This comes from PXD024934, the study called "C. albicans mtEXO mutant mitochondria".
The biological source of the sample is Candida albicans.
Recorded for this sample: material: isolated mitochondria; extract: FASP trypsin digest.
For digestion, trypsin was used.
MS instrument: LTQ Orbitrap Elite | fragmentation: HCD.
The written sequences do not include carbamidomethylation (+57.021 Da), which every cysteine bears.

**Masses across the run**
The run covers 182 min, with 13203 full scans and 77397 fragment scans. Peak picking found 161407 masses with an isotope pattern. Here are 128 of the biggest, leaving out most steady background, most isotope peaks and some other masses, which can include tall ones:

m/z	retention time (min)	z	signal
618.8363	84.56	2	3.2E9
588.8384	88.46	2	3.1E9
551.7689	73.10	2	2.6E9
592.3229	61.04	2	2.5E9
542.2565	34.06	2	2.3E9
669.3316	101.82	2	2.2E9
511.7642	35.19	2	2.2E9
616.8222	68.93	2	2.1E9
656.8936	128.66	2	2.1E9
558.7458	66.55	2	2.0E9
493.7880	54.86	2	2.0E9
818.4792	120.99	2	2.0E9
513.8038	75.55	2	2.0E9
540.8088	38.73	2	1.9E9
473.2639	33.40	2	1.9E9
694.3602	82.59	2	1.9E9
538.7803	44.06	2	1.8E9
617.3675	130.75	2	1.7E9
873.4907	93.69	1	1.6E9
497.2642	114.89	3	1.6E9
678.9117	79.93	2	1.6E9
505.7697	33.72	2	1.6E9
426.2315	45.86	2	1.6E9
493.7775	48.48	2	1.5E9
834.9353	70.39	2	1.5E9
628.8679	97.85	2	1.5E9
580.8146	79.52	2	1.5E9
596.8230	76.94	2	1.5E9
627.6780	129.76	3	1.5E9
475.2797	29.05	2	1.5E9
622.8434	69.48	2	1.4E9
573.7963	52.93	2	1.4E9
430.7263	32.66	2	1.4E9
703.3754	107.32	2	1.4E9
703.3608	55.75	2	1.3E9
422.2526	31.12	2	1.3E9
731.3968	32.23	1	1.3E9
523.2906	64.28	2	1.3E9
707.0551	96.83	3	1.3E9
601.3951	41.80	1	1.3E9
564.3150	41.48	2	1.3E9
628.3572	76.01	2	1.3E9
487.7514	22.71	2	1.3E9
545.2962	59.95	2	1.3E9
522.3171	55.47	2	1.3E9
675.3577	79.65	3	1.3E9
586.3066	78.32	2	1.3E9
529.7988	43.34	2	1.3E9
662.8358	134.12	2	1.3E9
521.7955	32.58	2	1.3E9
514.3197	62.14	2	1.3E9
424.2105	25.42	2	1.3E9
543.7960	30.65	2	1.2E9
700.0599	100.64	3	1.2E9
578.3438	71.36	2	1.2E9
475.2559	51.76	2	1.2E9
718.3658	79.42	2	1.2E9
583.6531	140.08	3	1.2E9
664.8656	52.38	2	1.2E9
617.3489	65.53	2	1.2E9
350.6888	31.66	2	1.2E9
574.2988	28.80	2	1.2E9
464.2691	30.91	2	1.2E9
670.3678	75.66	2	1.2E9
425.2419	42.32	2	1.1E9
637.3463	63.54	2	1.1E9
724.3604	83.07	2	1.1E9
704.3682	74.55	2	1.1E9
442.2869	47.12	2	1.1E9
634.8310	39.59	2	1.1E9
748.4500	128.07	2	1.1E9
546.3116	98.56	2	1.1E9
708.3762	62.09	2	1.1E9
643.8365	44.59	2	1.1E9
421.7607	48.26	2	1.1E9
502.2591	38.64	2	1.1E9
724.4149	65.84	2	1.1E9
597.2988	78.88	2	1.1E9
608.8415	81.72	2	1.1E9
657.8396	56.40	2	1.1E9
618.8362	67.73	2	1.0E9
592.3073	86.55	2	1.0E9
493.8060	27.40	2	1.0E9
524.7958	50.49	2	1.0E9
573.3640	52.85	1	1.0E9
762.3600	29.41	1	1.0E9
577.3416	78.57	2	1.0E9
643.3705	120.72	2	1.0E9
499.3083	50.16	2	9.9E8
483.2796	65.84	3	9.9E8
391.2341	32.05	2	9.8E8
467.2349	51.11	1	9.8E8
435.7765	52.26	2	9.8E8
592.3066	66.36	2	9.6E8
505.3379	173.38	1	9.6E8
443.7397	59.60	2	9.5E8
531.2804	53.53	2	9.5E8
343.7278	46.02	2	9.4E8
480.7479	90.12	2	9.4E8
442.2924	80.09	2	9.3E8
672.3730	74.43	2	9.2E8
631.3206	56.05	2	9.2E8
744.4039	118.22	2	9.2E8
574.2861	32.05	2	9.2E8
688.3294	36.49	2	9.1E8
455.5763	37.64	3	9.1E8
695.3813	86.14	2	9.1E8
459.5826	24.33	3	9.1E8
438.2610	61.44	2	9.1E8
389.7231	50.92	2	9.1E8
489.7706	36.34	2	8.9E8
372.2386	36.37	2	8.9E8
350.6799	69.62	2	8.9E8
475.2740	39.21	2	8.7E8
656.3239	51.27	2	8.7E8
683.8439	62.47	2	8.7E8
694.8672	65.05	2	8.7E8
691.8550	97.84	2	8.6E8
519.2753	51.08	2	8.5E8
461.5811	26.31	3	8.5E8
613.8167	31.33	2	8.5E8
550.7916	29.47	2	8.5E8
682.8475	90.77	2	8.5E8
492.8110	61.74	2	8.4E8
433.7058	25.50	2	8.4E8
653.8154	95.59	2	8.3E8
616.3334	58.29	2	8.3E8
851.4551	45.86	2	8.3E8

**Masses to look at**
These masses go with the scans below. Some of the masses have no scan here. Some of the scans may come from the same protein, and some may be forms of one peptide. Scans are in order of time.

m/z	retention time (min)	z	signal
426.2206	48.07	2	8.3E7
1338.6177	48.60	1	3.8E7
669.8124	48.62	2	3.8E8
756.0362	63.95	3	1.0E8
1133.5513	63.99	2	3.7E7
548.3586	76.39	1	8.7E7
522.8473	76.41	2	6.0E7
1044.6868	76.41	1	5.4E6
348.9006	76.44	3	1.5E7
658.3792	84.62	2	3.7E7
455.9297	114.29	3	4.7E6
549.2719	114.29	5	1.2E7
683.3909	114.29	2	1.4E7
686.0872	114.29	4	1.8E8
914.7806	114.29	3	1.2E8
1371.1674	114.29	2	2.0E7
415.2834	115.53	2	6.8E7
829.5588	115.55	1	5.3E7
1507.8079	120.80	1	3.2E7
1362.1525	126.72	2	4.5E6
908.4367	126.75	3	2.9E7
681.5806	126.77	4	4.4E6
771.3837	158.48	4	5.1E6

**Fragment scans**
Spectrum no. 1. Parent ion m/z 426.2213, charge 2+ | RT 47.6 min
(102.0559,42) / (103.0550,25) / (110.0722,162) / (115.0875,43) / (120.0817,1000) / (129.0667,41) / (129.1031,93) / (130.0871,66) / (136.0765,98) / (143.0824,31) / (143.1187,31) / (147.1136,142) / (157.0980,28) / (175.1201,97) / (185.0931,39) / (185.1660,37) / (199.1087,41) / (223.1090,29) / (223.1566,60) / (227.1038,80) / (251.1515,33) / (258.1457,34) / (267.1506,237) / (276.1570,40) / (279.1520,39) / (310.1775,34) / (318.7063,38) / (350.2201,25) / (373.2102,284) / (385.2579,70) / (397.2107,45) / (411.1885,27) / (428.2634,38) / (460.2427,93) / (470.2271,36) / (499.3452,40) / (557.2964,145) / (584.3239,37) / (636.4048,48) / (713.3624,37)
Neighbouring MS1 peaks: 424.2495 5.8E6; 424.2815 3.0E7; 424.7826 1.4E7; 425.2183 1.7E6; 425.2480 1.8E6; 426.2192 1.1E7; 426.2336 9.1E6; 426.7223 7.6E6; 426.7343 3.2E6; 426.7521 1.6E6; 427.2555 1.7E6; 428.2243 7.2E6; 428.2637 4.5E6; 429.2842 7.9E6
Proposed sequence: FFPSPEK (prob. 99%)
Annotated peaks: [(120.0817, "imm F"), (373.2102, "y3+"), (267.1506, "a2+"), (557.2964, "y5+"), (147.1136, "y1+"), (460.2427, "y4+"), (129.1031, "y1-H2O+"), (227.1038, "int. PE"), (130.0871, "y1-NH3+"), (102.0559, "imm E"), (199.1087, "int. PE-CO"), (276.1570, "y2+"), (279.1520, "y5++"), (185.0931, "int. PS"), (258.1457, "y2-H2O+"), (157.0980, "int. PS-CO"), (411.1885, "int. PSPE")]

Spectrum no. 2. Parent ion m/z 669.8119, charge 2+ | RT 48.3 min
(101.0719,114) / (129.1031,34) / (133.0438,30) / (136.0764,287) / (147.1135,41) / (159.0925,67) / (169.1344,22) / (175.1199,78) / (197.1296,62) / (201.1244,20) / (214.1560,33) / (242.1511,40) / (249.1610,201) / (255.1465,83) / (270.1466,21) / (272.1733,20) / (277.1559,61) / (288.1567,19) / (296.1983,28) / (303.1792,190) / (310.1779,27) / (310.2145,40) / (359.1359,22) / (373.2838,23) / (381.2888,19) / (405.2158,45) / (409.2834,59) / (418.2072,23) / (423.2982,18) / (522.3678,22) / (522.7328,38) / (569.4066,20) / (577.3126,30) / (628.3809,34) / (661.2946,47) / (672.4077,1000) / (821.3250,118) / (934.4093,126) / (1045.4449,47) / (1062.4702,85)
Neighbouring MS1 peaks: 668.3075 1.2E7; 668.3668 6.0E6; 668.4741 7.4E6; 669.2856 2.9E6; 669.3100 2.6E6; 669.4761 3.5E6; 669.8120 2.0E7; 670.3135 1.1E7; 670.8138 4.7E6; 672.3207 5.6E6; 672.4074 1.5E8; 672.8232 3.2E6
Proposed sequence: YLQLCNEDQR (prob. 99%)
Annotated peaks: [(136.0764, "imm Y"), (249.1610, "a2+"), (303.1792, "y2+"), (934.4093, "y7+"), (821.3250, "y6+"), (101.0719, "imm Q"), (1062.4702, "y8+"), (175.1199, "y1+"), (277.1559, "b2+"), (1045.4449, "y8-NH3+"), (661.2946, "y5+"), (405.2158, "b3+"), (242.1511, "int. LQ"), (522.7328, "y8-H2O++"), (214.1560, "int. LQ-CO"), (133.0438, "imm C(cam)"), (418.2072, "y3+")]

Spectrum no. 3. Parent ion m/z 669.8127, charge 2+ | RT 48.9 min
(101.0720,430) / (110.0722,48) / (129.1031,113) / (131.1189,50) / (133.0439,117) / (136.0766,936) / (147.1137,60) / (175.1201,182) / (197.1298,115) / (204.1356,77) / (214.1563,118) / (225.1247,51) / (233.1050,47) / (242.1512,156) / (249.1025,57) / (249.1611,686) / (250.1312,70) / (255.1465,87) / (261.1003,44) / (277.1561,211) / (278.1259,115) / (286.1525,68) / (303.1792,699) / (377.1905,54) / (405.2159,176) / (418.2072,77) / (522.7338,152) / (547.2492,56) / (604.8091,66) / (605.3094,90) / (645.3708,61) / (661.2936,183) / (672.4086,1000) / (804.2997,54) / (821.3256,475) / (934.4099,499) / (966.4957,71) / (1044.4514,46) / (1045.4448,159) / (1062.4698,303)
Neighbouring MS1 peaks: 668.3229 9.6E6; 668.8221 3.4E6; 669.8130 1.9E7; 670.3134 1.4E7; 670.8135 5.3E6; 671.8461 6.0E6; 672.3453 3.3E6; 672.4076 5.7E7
The same precursor as scan 2. Recurring here: scan 2's b3+, y1+, y2+, y3+, y5+, y6+, y7+ and y8+.
Proposed sequence: YLQLCNEDQR (prob. 99%)
Annotated peaks: [(136.0766, "imm Y"), (303.1792, "y2+"), (249.1611, "a2+"), (934.4099, "y7+"), (821.3256, "y6+"), (101.0720, "imm Q"), (1062.4698, "y8+"), (277.1561, "b2+"), (661.2936, "y5+"), (175.1201, "y1+"), (405.2159, "b3+"), (1045.4448, "y8-NH3+"), (242.1512, "int. LQ"), (522.7338, "y8-H2O++"), (214.1563, "int. LQ-CO"), (133.0439, "imm C(cam)"), (418.2072, "y3+"), (286.1525, "y2-NH3+"), (547.2492, "y4+"), (804.2997, "y6-NH3+"), (1044.4514, "y8-H2O+")]

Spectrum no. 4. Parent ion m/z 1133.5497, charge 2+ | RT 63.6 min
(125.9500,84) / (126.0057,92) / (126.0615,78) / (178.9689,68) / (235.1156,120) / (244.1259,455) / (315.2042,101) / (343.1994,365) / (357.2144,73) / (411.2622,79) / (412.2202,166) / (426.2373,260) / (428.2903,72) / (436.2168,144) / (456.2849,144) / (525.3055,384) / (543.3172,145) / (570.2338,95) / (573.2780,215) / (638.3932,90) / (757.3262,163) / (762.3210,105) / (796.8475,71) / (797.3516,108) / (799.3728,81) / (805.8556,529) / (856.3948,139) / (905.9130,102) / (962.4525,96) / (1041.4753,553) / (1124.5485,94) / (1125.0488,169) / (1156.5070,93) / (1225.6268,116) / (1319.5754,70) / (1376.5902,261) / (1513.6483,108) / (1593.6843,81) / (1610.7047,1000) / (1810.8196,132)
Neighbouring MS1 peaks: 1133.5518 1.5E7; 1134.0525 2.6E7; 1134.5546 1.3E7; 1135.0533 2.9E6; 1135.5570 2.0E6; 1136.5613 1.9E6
Proposed sequence: SGVVLSLPHGYDGQGPEHSSSR (prob. 99%)
Annotated peaks: [(1610.7047, "y15+"), (1041.4753, "y10+"), (805.8556, "y15++"), (525.3055, "b6-H2O+"), (343.1994, "b4+"), (1376.5902, "y13+"), (573.2780, "y5+"), (1125.0488, "prec-H2O++ isotope"), (757.3262, "y14++"), (543.3172, "b6+"), (436.2168, "y4+"), (456.2849, "b5+"), (856.3948, "y8+"), (1810.8196, "y17+"), (1225.6268, "b12+"), (797.3516, "y15-H2O++ isotope"), (1513.6483, "y14+"), (905.9130, "y17++"), (315.2042, "a4+"), (962.4525, "y18++"), (570.2338, "int. PHGYD"), (1124.5485, "prec-H2O++"), (1156.5070, "y11+"), (638.3932, "b7-H2O+"), (1593.6843, "y15-NH3+"), (799.3728, "y7+"), (411.2622, "int. LSLP"), (428.2903, "a5+"), (796.8475, "y15-H2O++"), (1319.5754, "y12+")]

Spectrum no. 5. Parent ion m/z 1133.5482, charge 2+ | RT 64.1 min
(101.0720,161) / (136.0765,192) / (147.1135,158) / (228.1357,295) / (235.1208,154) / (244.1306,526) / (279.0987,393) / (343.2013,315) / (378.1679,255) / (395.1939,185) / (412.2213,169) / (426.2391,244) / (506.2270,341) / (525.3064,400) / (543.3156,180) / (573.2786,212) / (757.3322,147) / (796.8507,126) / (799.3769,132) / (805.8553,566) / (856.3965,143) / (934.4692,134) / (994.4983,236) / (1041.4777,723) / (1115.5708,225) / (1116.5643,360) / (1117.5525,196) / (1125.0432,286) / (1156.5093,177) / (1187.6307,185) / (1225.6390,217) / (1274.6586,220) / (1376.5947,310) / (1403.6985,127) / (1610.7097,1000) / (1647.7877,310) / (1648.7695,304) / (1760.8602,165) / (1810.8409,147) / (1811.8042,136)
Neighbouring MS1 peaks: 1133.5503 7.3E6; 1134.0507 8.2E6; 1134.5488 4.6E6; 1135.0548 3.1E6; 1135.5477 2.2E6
Same precursor as scan 4. Shared peaks include that scan's y8+, y10+, y11+, y13+, y14++, y15+, y15++ and y17+.
Proposed sequence: SGVVLSLPHGYDGQGPEHSSSR (prob. 99%)
Annotated peaks: [(1610.7097, "y15+"), (1041.4777, "y10+"), (805.8553, "y15++"), (244.1306, "b3+"), (525.3064, "b6-H2O+"), (279.0987, "int. YD"), (343.2013, "b4+"), (1376.5947, "y13+"), (1125.0432, "prec-NH3++"), (1225.6390, "b12+"), (573.2786, "y5+"), (136.0765, "imm Y"), (543.3156, "b6+"), (1156.5093, "y11+"), (101.0720, "imm Q"), (235.1208, "int. PH"), (757.3322, "y14++"), (1810.8409, "y17+"), (856.3965, "y8+"), (799.3769, "y7+"), (796.8507, "y15-H2O++")]

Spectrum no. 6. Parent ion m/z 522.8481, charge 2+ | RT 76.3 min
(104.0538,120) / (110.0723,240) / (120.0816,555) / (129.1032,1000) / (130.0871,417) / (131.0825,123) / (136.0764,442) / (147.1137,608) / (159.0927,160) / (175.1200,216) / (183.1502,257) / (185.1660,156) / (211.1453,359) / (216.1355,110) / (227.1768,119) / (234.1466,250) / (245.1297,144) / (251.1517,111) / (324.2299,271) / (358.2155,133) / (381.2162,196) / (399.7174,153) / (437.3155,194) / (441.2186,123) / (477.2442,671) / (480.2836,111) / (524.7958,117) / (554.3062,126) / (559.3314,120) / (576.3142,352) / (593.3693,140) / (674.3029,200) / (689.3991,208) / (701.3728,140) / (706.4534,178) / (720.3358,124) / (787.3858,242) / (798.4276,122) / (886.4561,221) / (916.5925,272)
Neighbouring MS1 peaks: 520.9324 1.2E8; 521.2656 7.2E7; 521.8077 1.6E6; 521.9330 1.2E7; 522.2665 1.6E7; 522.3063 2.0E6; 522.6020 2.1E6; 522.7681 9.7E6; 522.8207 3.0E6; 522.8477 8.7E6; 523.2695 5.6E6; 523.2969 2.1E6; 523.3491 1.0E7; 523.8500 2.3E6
Proposed sequence: KPLILVFSK (prob. 99%)
Annotated peaks: [(129.1032, "y1-H2O+"), (147.1137, "y1+"), (120.0816, "imm F"), (130.0871, "y1-NH3+"), (916.5925, "y8+"), (324.2299, "b6-NH3++"), (234.1466, "y2+"), (381.2162, "y3+"), (437.3155, "int. PLIL"), (706.4534, "y6+"), (593.3693, "y5+"), (480.2836, "y4+"), (216.1355, "y2-H2O+")]

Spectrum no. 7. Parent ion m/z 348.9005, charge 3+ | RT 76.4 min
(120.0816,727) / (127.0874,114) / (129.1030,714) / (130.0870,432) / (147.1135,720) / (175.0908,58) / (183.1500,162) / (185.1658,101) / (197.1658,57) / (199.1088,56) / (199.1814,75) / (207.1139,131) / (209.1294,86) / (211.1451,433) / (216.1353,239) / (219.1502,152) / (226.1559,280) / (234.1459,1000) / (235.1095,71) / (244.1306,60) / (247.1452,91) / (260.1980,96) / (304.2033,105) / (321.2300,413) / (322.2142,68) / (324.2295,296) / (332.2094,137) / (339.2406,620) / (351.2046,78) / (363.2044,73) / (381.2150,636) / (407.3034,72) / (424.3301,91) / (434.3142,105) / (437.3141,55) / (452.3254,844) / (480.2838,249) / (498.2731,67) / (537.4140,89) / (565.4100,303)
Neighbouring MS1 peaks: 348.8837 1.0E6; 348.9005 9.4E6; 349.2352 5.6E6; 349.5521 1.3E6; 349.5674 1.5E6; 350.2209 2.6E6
Same neutral mass as scan 6, at another charge and at about the same time. Shared peaks include that scan's y1+, y2+, y3+ and y4+.
Proposed sequence: KPLILVFSK (prob. 99%)
Annotated peaks: [(234.1459, "y2+"), (452.3254, "b4+"), (120.0816, "imm F"), (147.1135, "y1+"), (129.1030, "y1-H2O+"), (381.2150, "y3+"), (339.2406, "b3+"), (211.1451, "int. PL"), (130.0870, "y1-NH3+"), (321.2300, "b3-H2O+"), (565.4100, "b5+"), (324.2295, "b6-NH3++"), (226.1559, "b2+"), (480.2838, "y4+"), (216.1353, "y2-H2O+"), (183.1500, "int. PL-CO"), (219.1502, "int. VF-CO"), (207.1139, "int. FS-CO"), (434.3142, "b4-H2O+"), (247.1452, "int. VF"), (424.3301, "a4+"), (537.4140, "a5+"), (209.1294, "b2-NH3+"), (363.2044, "y3-H2O+"), (235.1095, "int. FS"), (322.2142, "b3-NH3+"), (437.3141, "int. PLIL")]

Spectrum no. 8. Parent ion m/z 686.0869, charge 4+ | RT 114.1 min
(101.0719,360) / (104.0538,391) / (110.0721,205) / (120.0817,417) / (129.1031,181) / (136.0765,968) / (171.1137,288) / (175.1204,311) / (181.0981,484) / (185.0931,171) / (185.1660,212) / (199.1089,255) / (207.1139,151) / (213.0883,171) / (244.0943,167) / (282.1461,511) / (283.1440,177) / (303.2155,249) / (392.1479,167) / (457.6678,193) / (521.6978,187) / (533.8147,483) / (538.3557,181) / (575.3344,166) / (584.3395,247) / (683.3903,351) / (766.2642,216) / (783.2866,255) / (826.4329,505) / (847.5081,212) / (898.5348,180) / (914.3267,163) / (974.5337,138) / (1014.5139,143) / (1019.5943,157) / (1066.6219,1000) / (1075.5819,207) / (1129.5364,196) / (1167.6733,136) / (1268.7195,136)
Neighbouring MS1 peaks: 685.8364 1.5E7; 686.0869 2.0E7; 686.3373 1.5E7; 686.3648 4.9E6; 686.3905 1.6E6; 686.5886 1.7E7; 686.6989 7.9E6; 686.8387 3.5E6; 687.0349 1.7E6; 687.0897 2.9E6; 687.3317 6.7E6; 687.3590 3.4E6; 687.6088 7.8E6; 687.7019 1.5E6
Proposed sequence: QHQDCNMQVAYPTTPANVFHLLR picked at isotope +1 (prob. 90%)
Annotated peaks: [(1066.6219, "y9+"), (136.0765, "imm Y"), (181.0981, "int. PT-H2O"), (533.8147, "y9++"), (120.0817, "imm F"), (104.0538, "imm M"), (101.0719, "a1+"), (683.3903, "y12++"), (175.1204, "y1+"), (171.1137, "int. VA"), (783.2866, "b6+"), (199.1089, "int. PT"), (584.3395, "y10++"), (766.2642, "b6-NH3+"), (110.0721, "imm H"), (457.6678, "b7++"), (521.6978, "b8++"), (538.3557, "y4+"), (898.5348, "y7+"), (283.1440, "int. PAN"), (244.0943, "int. QD"), (392.1479, "b6++"), (575.3344, "y10-H2O++"), (914.3267, "b7+"), (1167.6733, "y10+"), (1268.7195, "y11+")]

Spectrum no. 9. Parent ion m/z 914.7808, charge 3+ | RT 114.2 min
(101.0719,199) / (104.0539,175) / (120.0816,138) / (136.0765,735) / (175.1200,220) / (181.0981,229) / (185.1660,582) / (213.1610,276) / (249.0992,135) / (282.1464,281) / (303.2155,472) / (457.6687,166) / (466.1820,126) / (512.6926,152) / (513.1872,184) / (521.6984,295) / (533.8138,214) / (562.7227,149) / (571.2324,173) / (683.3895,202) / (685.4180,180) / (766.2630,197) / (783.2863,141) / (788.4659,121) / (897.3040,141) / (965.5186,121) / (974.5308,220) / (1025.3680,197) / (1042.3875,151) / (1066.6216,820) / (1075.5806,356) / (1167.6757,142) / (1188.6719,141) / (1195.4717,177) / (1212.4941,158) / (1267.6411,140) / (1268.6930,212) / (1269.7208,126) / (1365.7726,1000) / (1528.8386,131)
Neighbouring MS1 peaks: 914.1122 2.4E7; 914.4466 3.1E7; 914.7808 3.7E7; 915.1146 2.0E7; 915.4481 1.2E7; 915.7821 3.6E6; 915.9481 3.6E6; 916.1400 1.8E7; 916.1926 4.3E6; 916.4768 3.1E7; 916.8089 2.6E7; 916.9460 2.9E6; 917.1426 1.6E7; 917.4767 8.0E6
Proposed sequence: QHQDCNMQVAYPTTPANVFHLLR picked at isotope +2 (prob. 99%)
Annotated peaks: [(1365.7726, "y12+"), (1066.6216, "y9+"), (136.0765, "imm Y"), (521.6984, "b8++"), (175.1200, "y1+"), (533.8138, "y9++"), (683.3895, "y12++"), (101.0719, "a1+"), (1025.3680, "b8-NH3+"), (766.2630, "b6-NH3+"), (513.1872, "b8-NH3++"), (685.4180, "y5+"), (1195.4717, "b10-NH3+"), (104.0539, "imm M"), (571.2324, "b9++"), (457.6687, "b7++"), (1212.4941, "b10+"), (512.6926, "b8-H2O++"), (1042.3875, "b8+"), (562.7227, "b9-NH3++"), (1167.6757, "y10+"), (783.2863, "b6+"), (897.3040, "b7-NH3+"), (120.0816, "imm F"), (249.0992, "b2-NH3+"), (1528.8386, "y13+")]

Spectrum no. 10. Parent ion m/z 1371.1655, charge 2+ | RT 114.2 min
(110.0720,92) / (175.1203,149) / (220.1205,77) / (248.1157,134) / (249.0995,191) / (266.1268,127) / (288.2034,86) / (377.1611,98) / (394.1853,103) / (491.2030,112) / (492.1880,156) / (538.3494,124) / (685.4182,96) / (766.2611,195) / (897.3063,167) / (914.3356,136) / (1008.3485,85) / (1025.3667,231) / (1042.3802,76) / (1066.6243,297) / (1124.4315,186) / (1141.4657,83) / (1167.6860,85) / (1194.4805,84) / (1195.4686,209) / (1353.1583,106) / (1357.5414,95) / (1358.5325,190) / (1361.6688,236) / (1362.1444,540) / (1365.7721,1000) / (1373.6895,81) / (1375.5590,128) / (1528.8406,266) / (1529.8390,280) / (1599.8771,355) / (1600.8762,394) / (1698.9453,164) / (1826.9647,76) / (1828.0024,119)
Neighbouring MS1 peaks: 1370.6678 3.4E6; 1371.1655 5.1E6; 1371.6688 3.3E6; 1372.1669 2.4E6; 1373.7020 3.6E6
Proposed sequence: QHQDCNMQVAYPTTPANVFHLLR picked at isotope +1 (prob. 99%)
Annotated peaks: [(1365.7721, "y12+"), (1362.1444, "prec-NH3++"), (1600.8762, "y14+ isotope"), (1599.8771, "y14+"), (1066.6243, "y9+"), (1529.8390, "y13+ isotope"), (1528.8406, "y13+"), (1361.6688, "prec-H2O++"), (1025.3667, "b8-NH3+"), (1195.4686, "b10-NH3+"), (766.2611, "b6-NH3+"), (249.0995, "b2-NH3+"), (1358.5325, "b11-NH3+"), (1124.4315, "b9-NH3+"), (897.3063, "b7-NH3+"), (1698.9453, "y15+"), (492.1880, "b4-NH3+"), (175.1203, "y1+"), (914.3356, "b7+"), (248.1157, "b2-H2O+"), (1375.5590, "b11+"), (266.1268, "b2+"), (538.3494, "y4+"), (491.2030, "b4-H2O+"), (394.1853, "b3+"), (377.1611, "b3-NH3+"), (685.4182, "y5+"), (1357.5414, "b11-H2O+"), (110.0720, "imm H"), (288.2034, "y2+"), (1167.6860, "y10+"), (1194.4805, "b10-H2O+"), (1141.4657, "b9+"), (1042.3802, "b8+")]

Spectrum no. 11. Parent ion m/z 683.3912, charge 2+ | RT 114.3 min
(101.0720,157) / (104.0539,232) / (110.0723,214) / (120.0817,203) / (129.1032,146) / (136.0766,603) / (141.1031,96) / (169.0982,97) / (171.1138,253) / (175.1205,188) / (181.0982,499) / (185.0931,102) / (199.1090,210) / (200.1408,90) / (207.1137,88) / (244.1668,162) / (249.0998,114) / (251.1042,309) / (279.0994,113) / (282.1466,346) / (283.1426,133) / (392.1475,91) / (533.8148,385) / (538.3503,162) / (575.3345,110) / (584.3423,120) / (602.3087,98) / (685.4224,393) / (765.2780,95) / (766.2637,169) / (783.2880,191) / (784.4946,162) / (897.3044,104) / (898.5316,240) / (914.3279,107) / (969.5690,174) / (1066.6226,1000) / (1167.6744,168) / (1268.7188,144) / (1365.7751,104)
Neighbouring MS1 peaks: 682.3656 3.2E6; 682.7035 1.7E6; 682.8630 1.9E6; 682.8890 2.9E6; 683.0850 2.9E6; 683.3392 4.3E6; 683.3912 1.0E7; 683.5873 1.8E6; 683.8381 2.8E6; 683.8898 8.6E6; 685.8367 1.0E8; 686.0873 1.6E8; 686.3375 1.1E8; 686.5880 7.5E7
Proposed sequence: PTTPANVFHLLR (prob. 99%)
Annotated peaks: [(1066.6226, "y9+"), (181.0982, "b2-H2O+"), (685.4224, "y5+"), (533.8148, "y9++"), (282.1466, "b3-H2O+"), (171.1138, "a2+"), (898.5316, "y7+"), (110.0723, "imm H"), (199.1090, "b2+"), (120.0817, "imm F"), (175.1205, "y1+"), (969.5690, "y8+"), (1167.6744, "y10+"), (538.3503, "y4+"), (784.4946, "y6+"), (1268.7188, "y11+"), (283.1426, "int. PAN"), (584.3423, "y10++"), (575.3345, "y10-H2O++"), (1365.7751, "prec+"), (169.0982, "int. PA"), (141.1031, "int. PA-CO")]

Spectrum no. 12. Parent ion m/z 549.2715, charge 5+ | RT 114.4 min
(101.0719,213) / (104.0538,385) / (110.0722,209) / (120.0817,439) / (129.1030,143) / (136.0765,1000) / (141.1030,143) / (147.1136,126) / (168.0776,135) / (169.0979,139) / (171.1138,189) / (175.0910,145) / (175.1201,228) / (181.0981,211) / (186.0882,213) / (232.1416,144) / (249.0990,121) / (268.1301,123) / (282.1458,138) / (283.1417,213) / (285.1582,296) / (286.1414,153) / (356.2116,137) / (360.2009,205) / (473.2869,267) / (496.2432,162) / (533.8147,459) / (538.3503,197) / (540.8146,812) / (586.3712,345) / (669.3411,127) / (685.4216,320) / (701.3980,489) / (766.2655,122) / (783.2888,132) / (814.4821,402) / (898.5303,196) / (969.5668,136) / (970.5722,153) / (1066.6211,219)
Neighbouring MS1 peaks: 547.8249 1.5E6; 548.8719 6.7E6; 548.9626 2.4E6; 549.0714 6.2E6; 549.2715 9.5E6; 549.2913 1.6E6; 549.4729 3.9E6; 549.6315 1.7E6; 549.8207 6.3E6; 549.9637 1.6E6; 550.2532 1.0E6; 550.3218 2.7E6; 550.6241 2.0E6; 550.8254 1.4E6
Proposed sequence: QHQDCNMQVAYPTTPANVFHLLR picked at isotope +2 (prob. 90%)
Annotated peaks: [(136.0765, "imm Y"), (533.8147, "y9++"), (120.0817, "imm F"), (104.0538, "imm M"), (685.4216, "y5+"), (285.1582, "int. ANV"), (175.1201, "y1+"), (1066.6211, "y9+"), (186.0882, "int. AN"), (101.0719, "a1+"), (283.1417, "int. PAN"), (110.0722, "imm H"), (538.3503, "y4+"), (898.5303, "y7+"), (171.1138, "int. VA"), (970.5722, "y8+ isotope"), (141.1030, "int. PA-CO"), (169.0979, "int. PA"), (356.2116, "y9+++"), (969.5668, "y8+"), (783.2888, "b6+"), (766.2655, "b6-NH3+"), (249.0990, "b2-NH3+")]

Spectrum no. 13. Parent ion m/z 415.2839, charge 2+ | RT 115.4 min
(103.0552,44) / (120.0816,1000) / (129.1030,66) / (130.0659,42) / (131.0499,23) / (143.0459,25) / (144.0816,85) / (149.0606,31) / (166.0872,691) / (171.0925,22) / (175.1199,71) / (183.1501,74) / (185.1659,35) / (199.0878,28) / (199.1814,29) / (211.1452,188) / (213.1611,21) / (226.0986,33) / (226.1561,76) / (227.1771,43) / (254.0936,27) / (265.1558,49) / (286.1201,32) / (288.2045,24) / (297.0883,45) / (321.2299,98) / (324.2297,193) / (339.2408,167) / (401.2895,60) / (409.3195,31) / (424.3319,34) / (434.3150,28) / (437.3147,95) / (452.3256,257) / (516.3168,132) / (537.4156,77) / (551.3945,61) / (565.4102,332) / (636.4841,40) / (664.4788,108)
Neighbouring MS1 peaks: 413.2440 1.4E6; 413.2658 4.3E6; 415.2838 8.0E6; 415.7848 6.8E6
Relative to scan 7, this peptide measures about 215.13 Da lighter. Recurring here: scan 7's b2+, b3+, b4+ and b5+. Moved by the same mass: that scan's y3+ to 166.0872 (y1+ here), y4+ to 265.1558 (y2+ here).
Proposed sequence: KPLILVF (prob. 98%)
Annotated peaks: [(120.0816, "imm F"), (166.0872, "y1+"), (565.4102, "b5+"), (452.3256, "b4+"), (324.2297, "b6-NH3++"), (211.1452, "int. PL"), (339.2408, "b3+"), (664.4788, "b6+"), (321.2299, "b3-H2O+"), (437.3147, "int. PLIL"), (537.4156, "a5+"), (226.1561, "b2+"), (183.1501, "int. PL-CO"), (265.1558, "y2+"), (227.1771, "int. LI"), (636.4841, "a6+"), (185.1659, "int. LV-CO"), (424.3319, "a4+"), (199.1814, "int. LI-CO"), (434.3150, "b4-H2O+"), (213.1611, "int. LV")]

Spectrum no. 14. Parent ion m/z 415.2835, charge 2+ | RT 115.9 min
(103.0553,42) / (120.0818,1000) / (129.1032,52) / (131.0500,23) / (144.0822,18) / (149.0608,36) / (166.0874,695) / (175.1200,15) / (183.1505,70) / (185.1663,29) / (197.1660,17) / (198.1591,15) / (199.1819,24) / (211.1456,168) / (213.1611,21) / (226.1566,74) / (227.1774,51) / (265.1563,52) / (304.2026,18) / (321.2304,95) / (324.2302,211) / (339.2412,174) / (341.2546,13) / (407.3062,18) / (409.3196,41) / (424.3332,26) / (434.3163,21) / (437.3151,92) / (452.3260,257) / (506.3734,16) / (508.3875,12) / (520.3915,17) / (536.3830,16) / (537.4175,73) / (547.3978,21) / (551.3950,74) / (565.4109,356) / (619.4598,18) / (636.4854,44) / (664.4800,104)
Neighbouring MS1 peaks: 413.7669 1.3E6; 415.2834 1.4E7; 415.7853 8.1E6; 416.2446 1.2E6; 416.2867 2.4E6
Same precursor as scan 13. The peaks in common include scan 13's b2+, b3+, b4+, b5+, b6+, y1+ and y2+.
Proposed sequence: KPLILVF (prob. 98%)
Annotated peaks: [(120.0818, "imm F"), (166.0874, "y1+"), (565.4109, "b5+"), (452.3260, "b4+"), (324.2302, "b6-NH3++"), (339.2412, "b3+"), (211.1456, "int. PL"), (664.4800, "b6+"), (321.2304, "b3-H2O+"), (437.3151, "int. PLIL"), (226.1566, "b2+"), (537.4175, "a5+"), (183.1505, "int. PL-CO"), (265.1563, "y2+"), (227.1774, "int. LI"), (636.4854, "a6+"), (185.1663, "int. LV-CO"), (424.3332, "a4+"), (199.1819, "int. LI-CO"), (547.3978, "b5-H2O+"), (213.1611, "int. LV"), (434.3163, "b4-H2O+"), (536.3830, "int. PLILV"), (198.1591, "a2+")]

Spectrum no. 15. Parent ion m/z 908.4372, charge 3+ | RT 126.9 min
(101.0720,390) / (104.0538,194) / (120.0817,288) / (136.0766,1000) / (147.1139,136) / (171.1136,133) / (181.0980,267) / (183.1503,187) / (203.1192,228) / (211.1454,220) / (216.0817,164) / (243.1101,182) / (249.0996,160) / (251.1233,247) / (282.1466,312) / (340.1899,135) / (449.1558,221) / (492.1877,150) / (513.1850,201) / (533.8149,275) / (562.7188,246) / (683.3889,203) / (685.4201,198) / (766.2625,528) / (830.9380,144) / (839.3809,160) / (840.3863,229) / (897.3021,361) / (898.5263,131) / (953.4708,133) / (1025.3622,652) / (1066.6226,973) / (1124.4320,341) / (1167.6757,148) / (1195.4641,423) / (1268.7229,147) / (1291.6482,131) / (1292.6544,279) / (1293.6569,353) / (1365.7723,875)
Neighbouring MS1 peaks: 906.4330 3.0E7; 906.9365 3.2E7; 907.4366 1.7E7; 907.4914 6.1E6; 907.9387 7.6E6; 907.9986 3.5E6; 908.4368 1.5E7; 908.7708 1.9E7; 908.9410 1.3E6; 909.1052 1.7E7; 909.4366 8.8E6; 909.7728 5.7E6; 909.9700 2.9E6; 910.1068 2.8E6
Against scan 11, this peptide measures about 1357.52 Da heavier. Recurring here: scan 11's y5+, y7+, y9+, y9++, y10+ and y11+.
Proposed sequence: [-17.0265]-QHQDCNMQVAYPTTPANVFHLLR (prob. 99%)
Annotated peaks: [(136.0766, "imm Y"), (1066.6226, "y9+"), (1365.7723, "y12+"), (1025.3622, "b8+"), (766.2625, "b6+"), (1195.4641, "b10+"), (101.0720, "imm Q"), (897.3021, "b7+"), (1124.4320, "b9+"), (120.0817, "imm F"), (533.8149, "y9++"), (562.7188, "b9++"), (449.1558, "b7++"), (683.3889, "y12++"), (513.1850, "b8++"), (685.4201, "y5+"), (104.0538, "imm M"), (249.0996, "b2+"), (492.1877, "b4+"), (1167.6757, "y10+"), (1268.7229, "y11+"), (171.1136, "int. VA"), (898.5263, "y7+")]

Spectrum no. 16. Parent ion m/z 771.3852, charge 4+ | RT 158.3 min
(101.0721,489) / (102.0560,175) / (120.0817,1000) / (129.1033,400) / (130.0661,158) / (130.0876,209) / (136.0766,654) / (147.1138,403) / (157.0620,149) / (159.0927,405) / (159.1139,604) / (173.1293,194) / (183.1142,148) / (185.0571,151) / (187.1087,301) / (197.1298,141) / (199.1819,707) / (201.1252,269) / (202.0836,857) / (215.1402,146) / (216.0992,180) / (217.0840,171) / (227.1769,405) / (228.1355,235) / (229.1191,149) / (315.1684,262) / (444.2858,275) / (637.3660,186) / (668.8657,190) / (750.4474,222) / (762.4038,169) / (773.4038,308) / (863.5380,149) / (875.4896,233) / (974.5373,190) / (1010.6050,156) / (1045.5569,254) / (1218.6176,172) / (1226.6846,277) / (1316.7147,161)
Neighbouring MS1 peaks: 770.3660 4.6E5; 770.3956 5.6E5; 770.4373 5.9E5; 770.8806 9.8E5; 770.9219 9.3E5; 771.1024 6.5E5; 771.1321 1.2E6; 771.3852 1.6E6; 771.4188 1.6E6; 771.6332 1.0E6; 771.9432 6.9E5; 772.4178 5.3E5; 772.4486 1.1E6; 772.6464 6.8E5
Proposed sequence: SNLSEFTGDSHFQWIIEDVLGDKSEVK picked at isotope +2 (prob. 90%)
Annotated peaks: [(120.0817, "imm F"), (202.0836, "b2+"), (101.0721, "imm Q"), (159.0927, "imm W"), (147.1138, "y1+"), (129.1033, "y1-H2O+"), (315.1684, "b3+"), (875.4896, "y8+"), (130.0876, "y1-NH3+"), (102.0560, "imm E"), (762.4038, "y7+"), (185.0571, "b2-NH3+")]

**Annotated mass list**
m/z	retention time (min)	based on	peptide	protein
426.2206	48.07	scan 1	FFPSPEK	KGD1
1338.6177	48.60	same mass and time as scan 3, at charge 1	YLQLCNEDQR	KGD1
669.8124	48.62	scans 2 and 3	YLQLCNEDQR	KGD1
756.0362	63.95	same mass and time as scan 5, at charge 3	SGVVLSLPHGYDGQGPEHSSSR	KGD1
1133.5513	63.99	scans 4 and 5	SGVVLSLPHGYDGQGPEHSSSR	KGD1
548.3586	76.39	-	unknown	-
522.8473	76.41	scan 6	KPLILVFSK	KGD1
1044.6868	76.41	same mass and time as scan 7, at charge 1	KPLILVFSK	KGD1
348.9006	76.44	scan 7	KPLILVFSK	KGD1
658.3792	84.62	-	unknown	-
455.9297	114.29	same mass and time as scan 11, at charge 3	PTTPANVFHLLR	KGD1
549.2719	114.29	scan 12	QHQDCNMQVAYPTTPANVFHLLR picked at isotope +2	KGD1
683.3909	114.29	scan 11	PTTPANVFHLLR	KGD1
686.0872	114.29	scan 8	QHQDCNMQVAYPTTPANVFHLLR picked at isotope +1	KGD1
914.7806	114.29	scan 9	QHQDCNMQVAYPTTPANVFHLLR picked at isotope +2	KGD1
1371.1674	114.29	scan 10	QHQDCNMQVAYPTTPANVFHLLR picked at isotope +1	KGD1
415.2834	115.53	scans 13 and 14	KPLILVF	KGD1
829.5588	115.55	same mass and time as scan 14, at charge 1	KPLILVF	KGD1
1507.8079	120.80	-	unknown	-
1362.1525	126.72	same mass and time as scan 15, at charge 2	[-17.0265]-QHQDCNMQVAYPTTPANVFHLLR	KGD1
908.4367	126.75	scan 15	[-17.0265]-QHQDCNMQVAYPTTPANVFHLLR	KGD1
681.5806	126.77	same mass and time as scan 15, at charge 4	[-17.0265]-QHQDCNMQVAYPTTPANVFHLLR	KGD1
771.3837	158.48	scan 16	SNLSEFTGDSHFQWIIEDVLGDKSEVK picked at isotope +2	KGD1

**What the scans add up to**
- Scans 1, 2, 3, 4, 5, 6, 7, 8, 9, 10, 11, 12, 13, 14, 15 and 16: 8 peptides of 2-oxoglutarate dehydrogenase, mitochondrial (KGD1, A0A1D8PJ26). These scans cover residues 754-775, 779-795, 799-821, 830-838 and 848-874 of its 996 residues.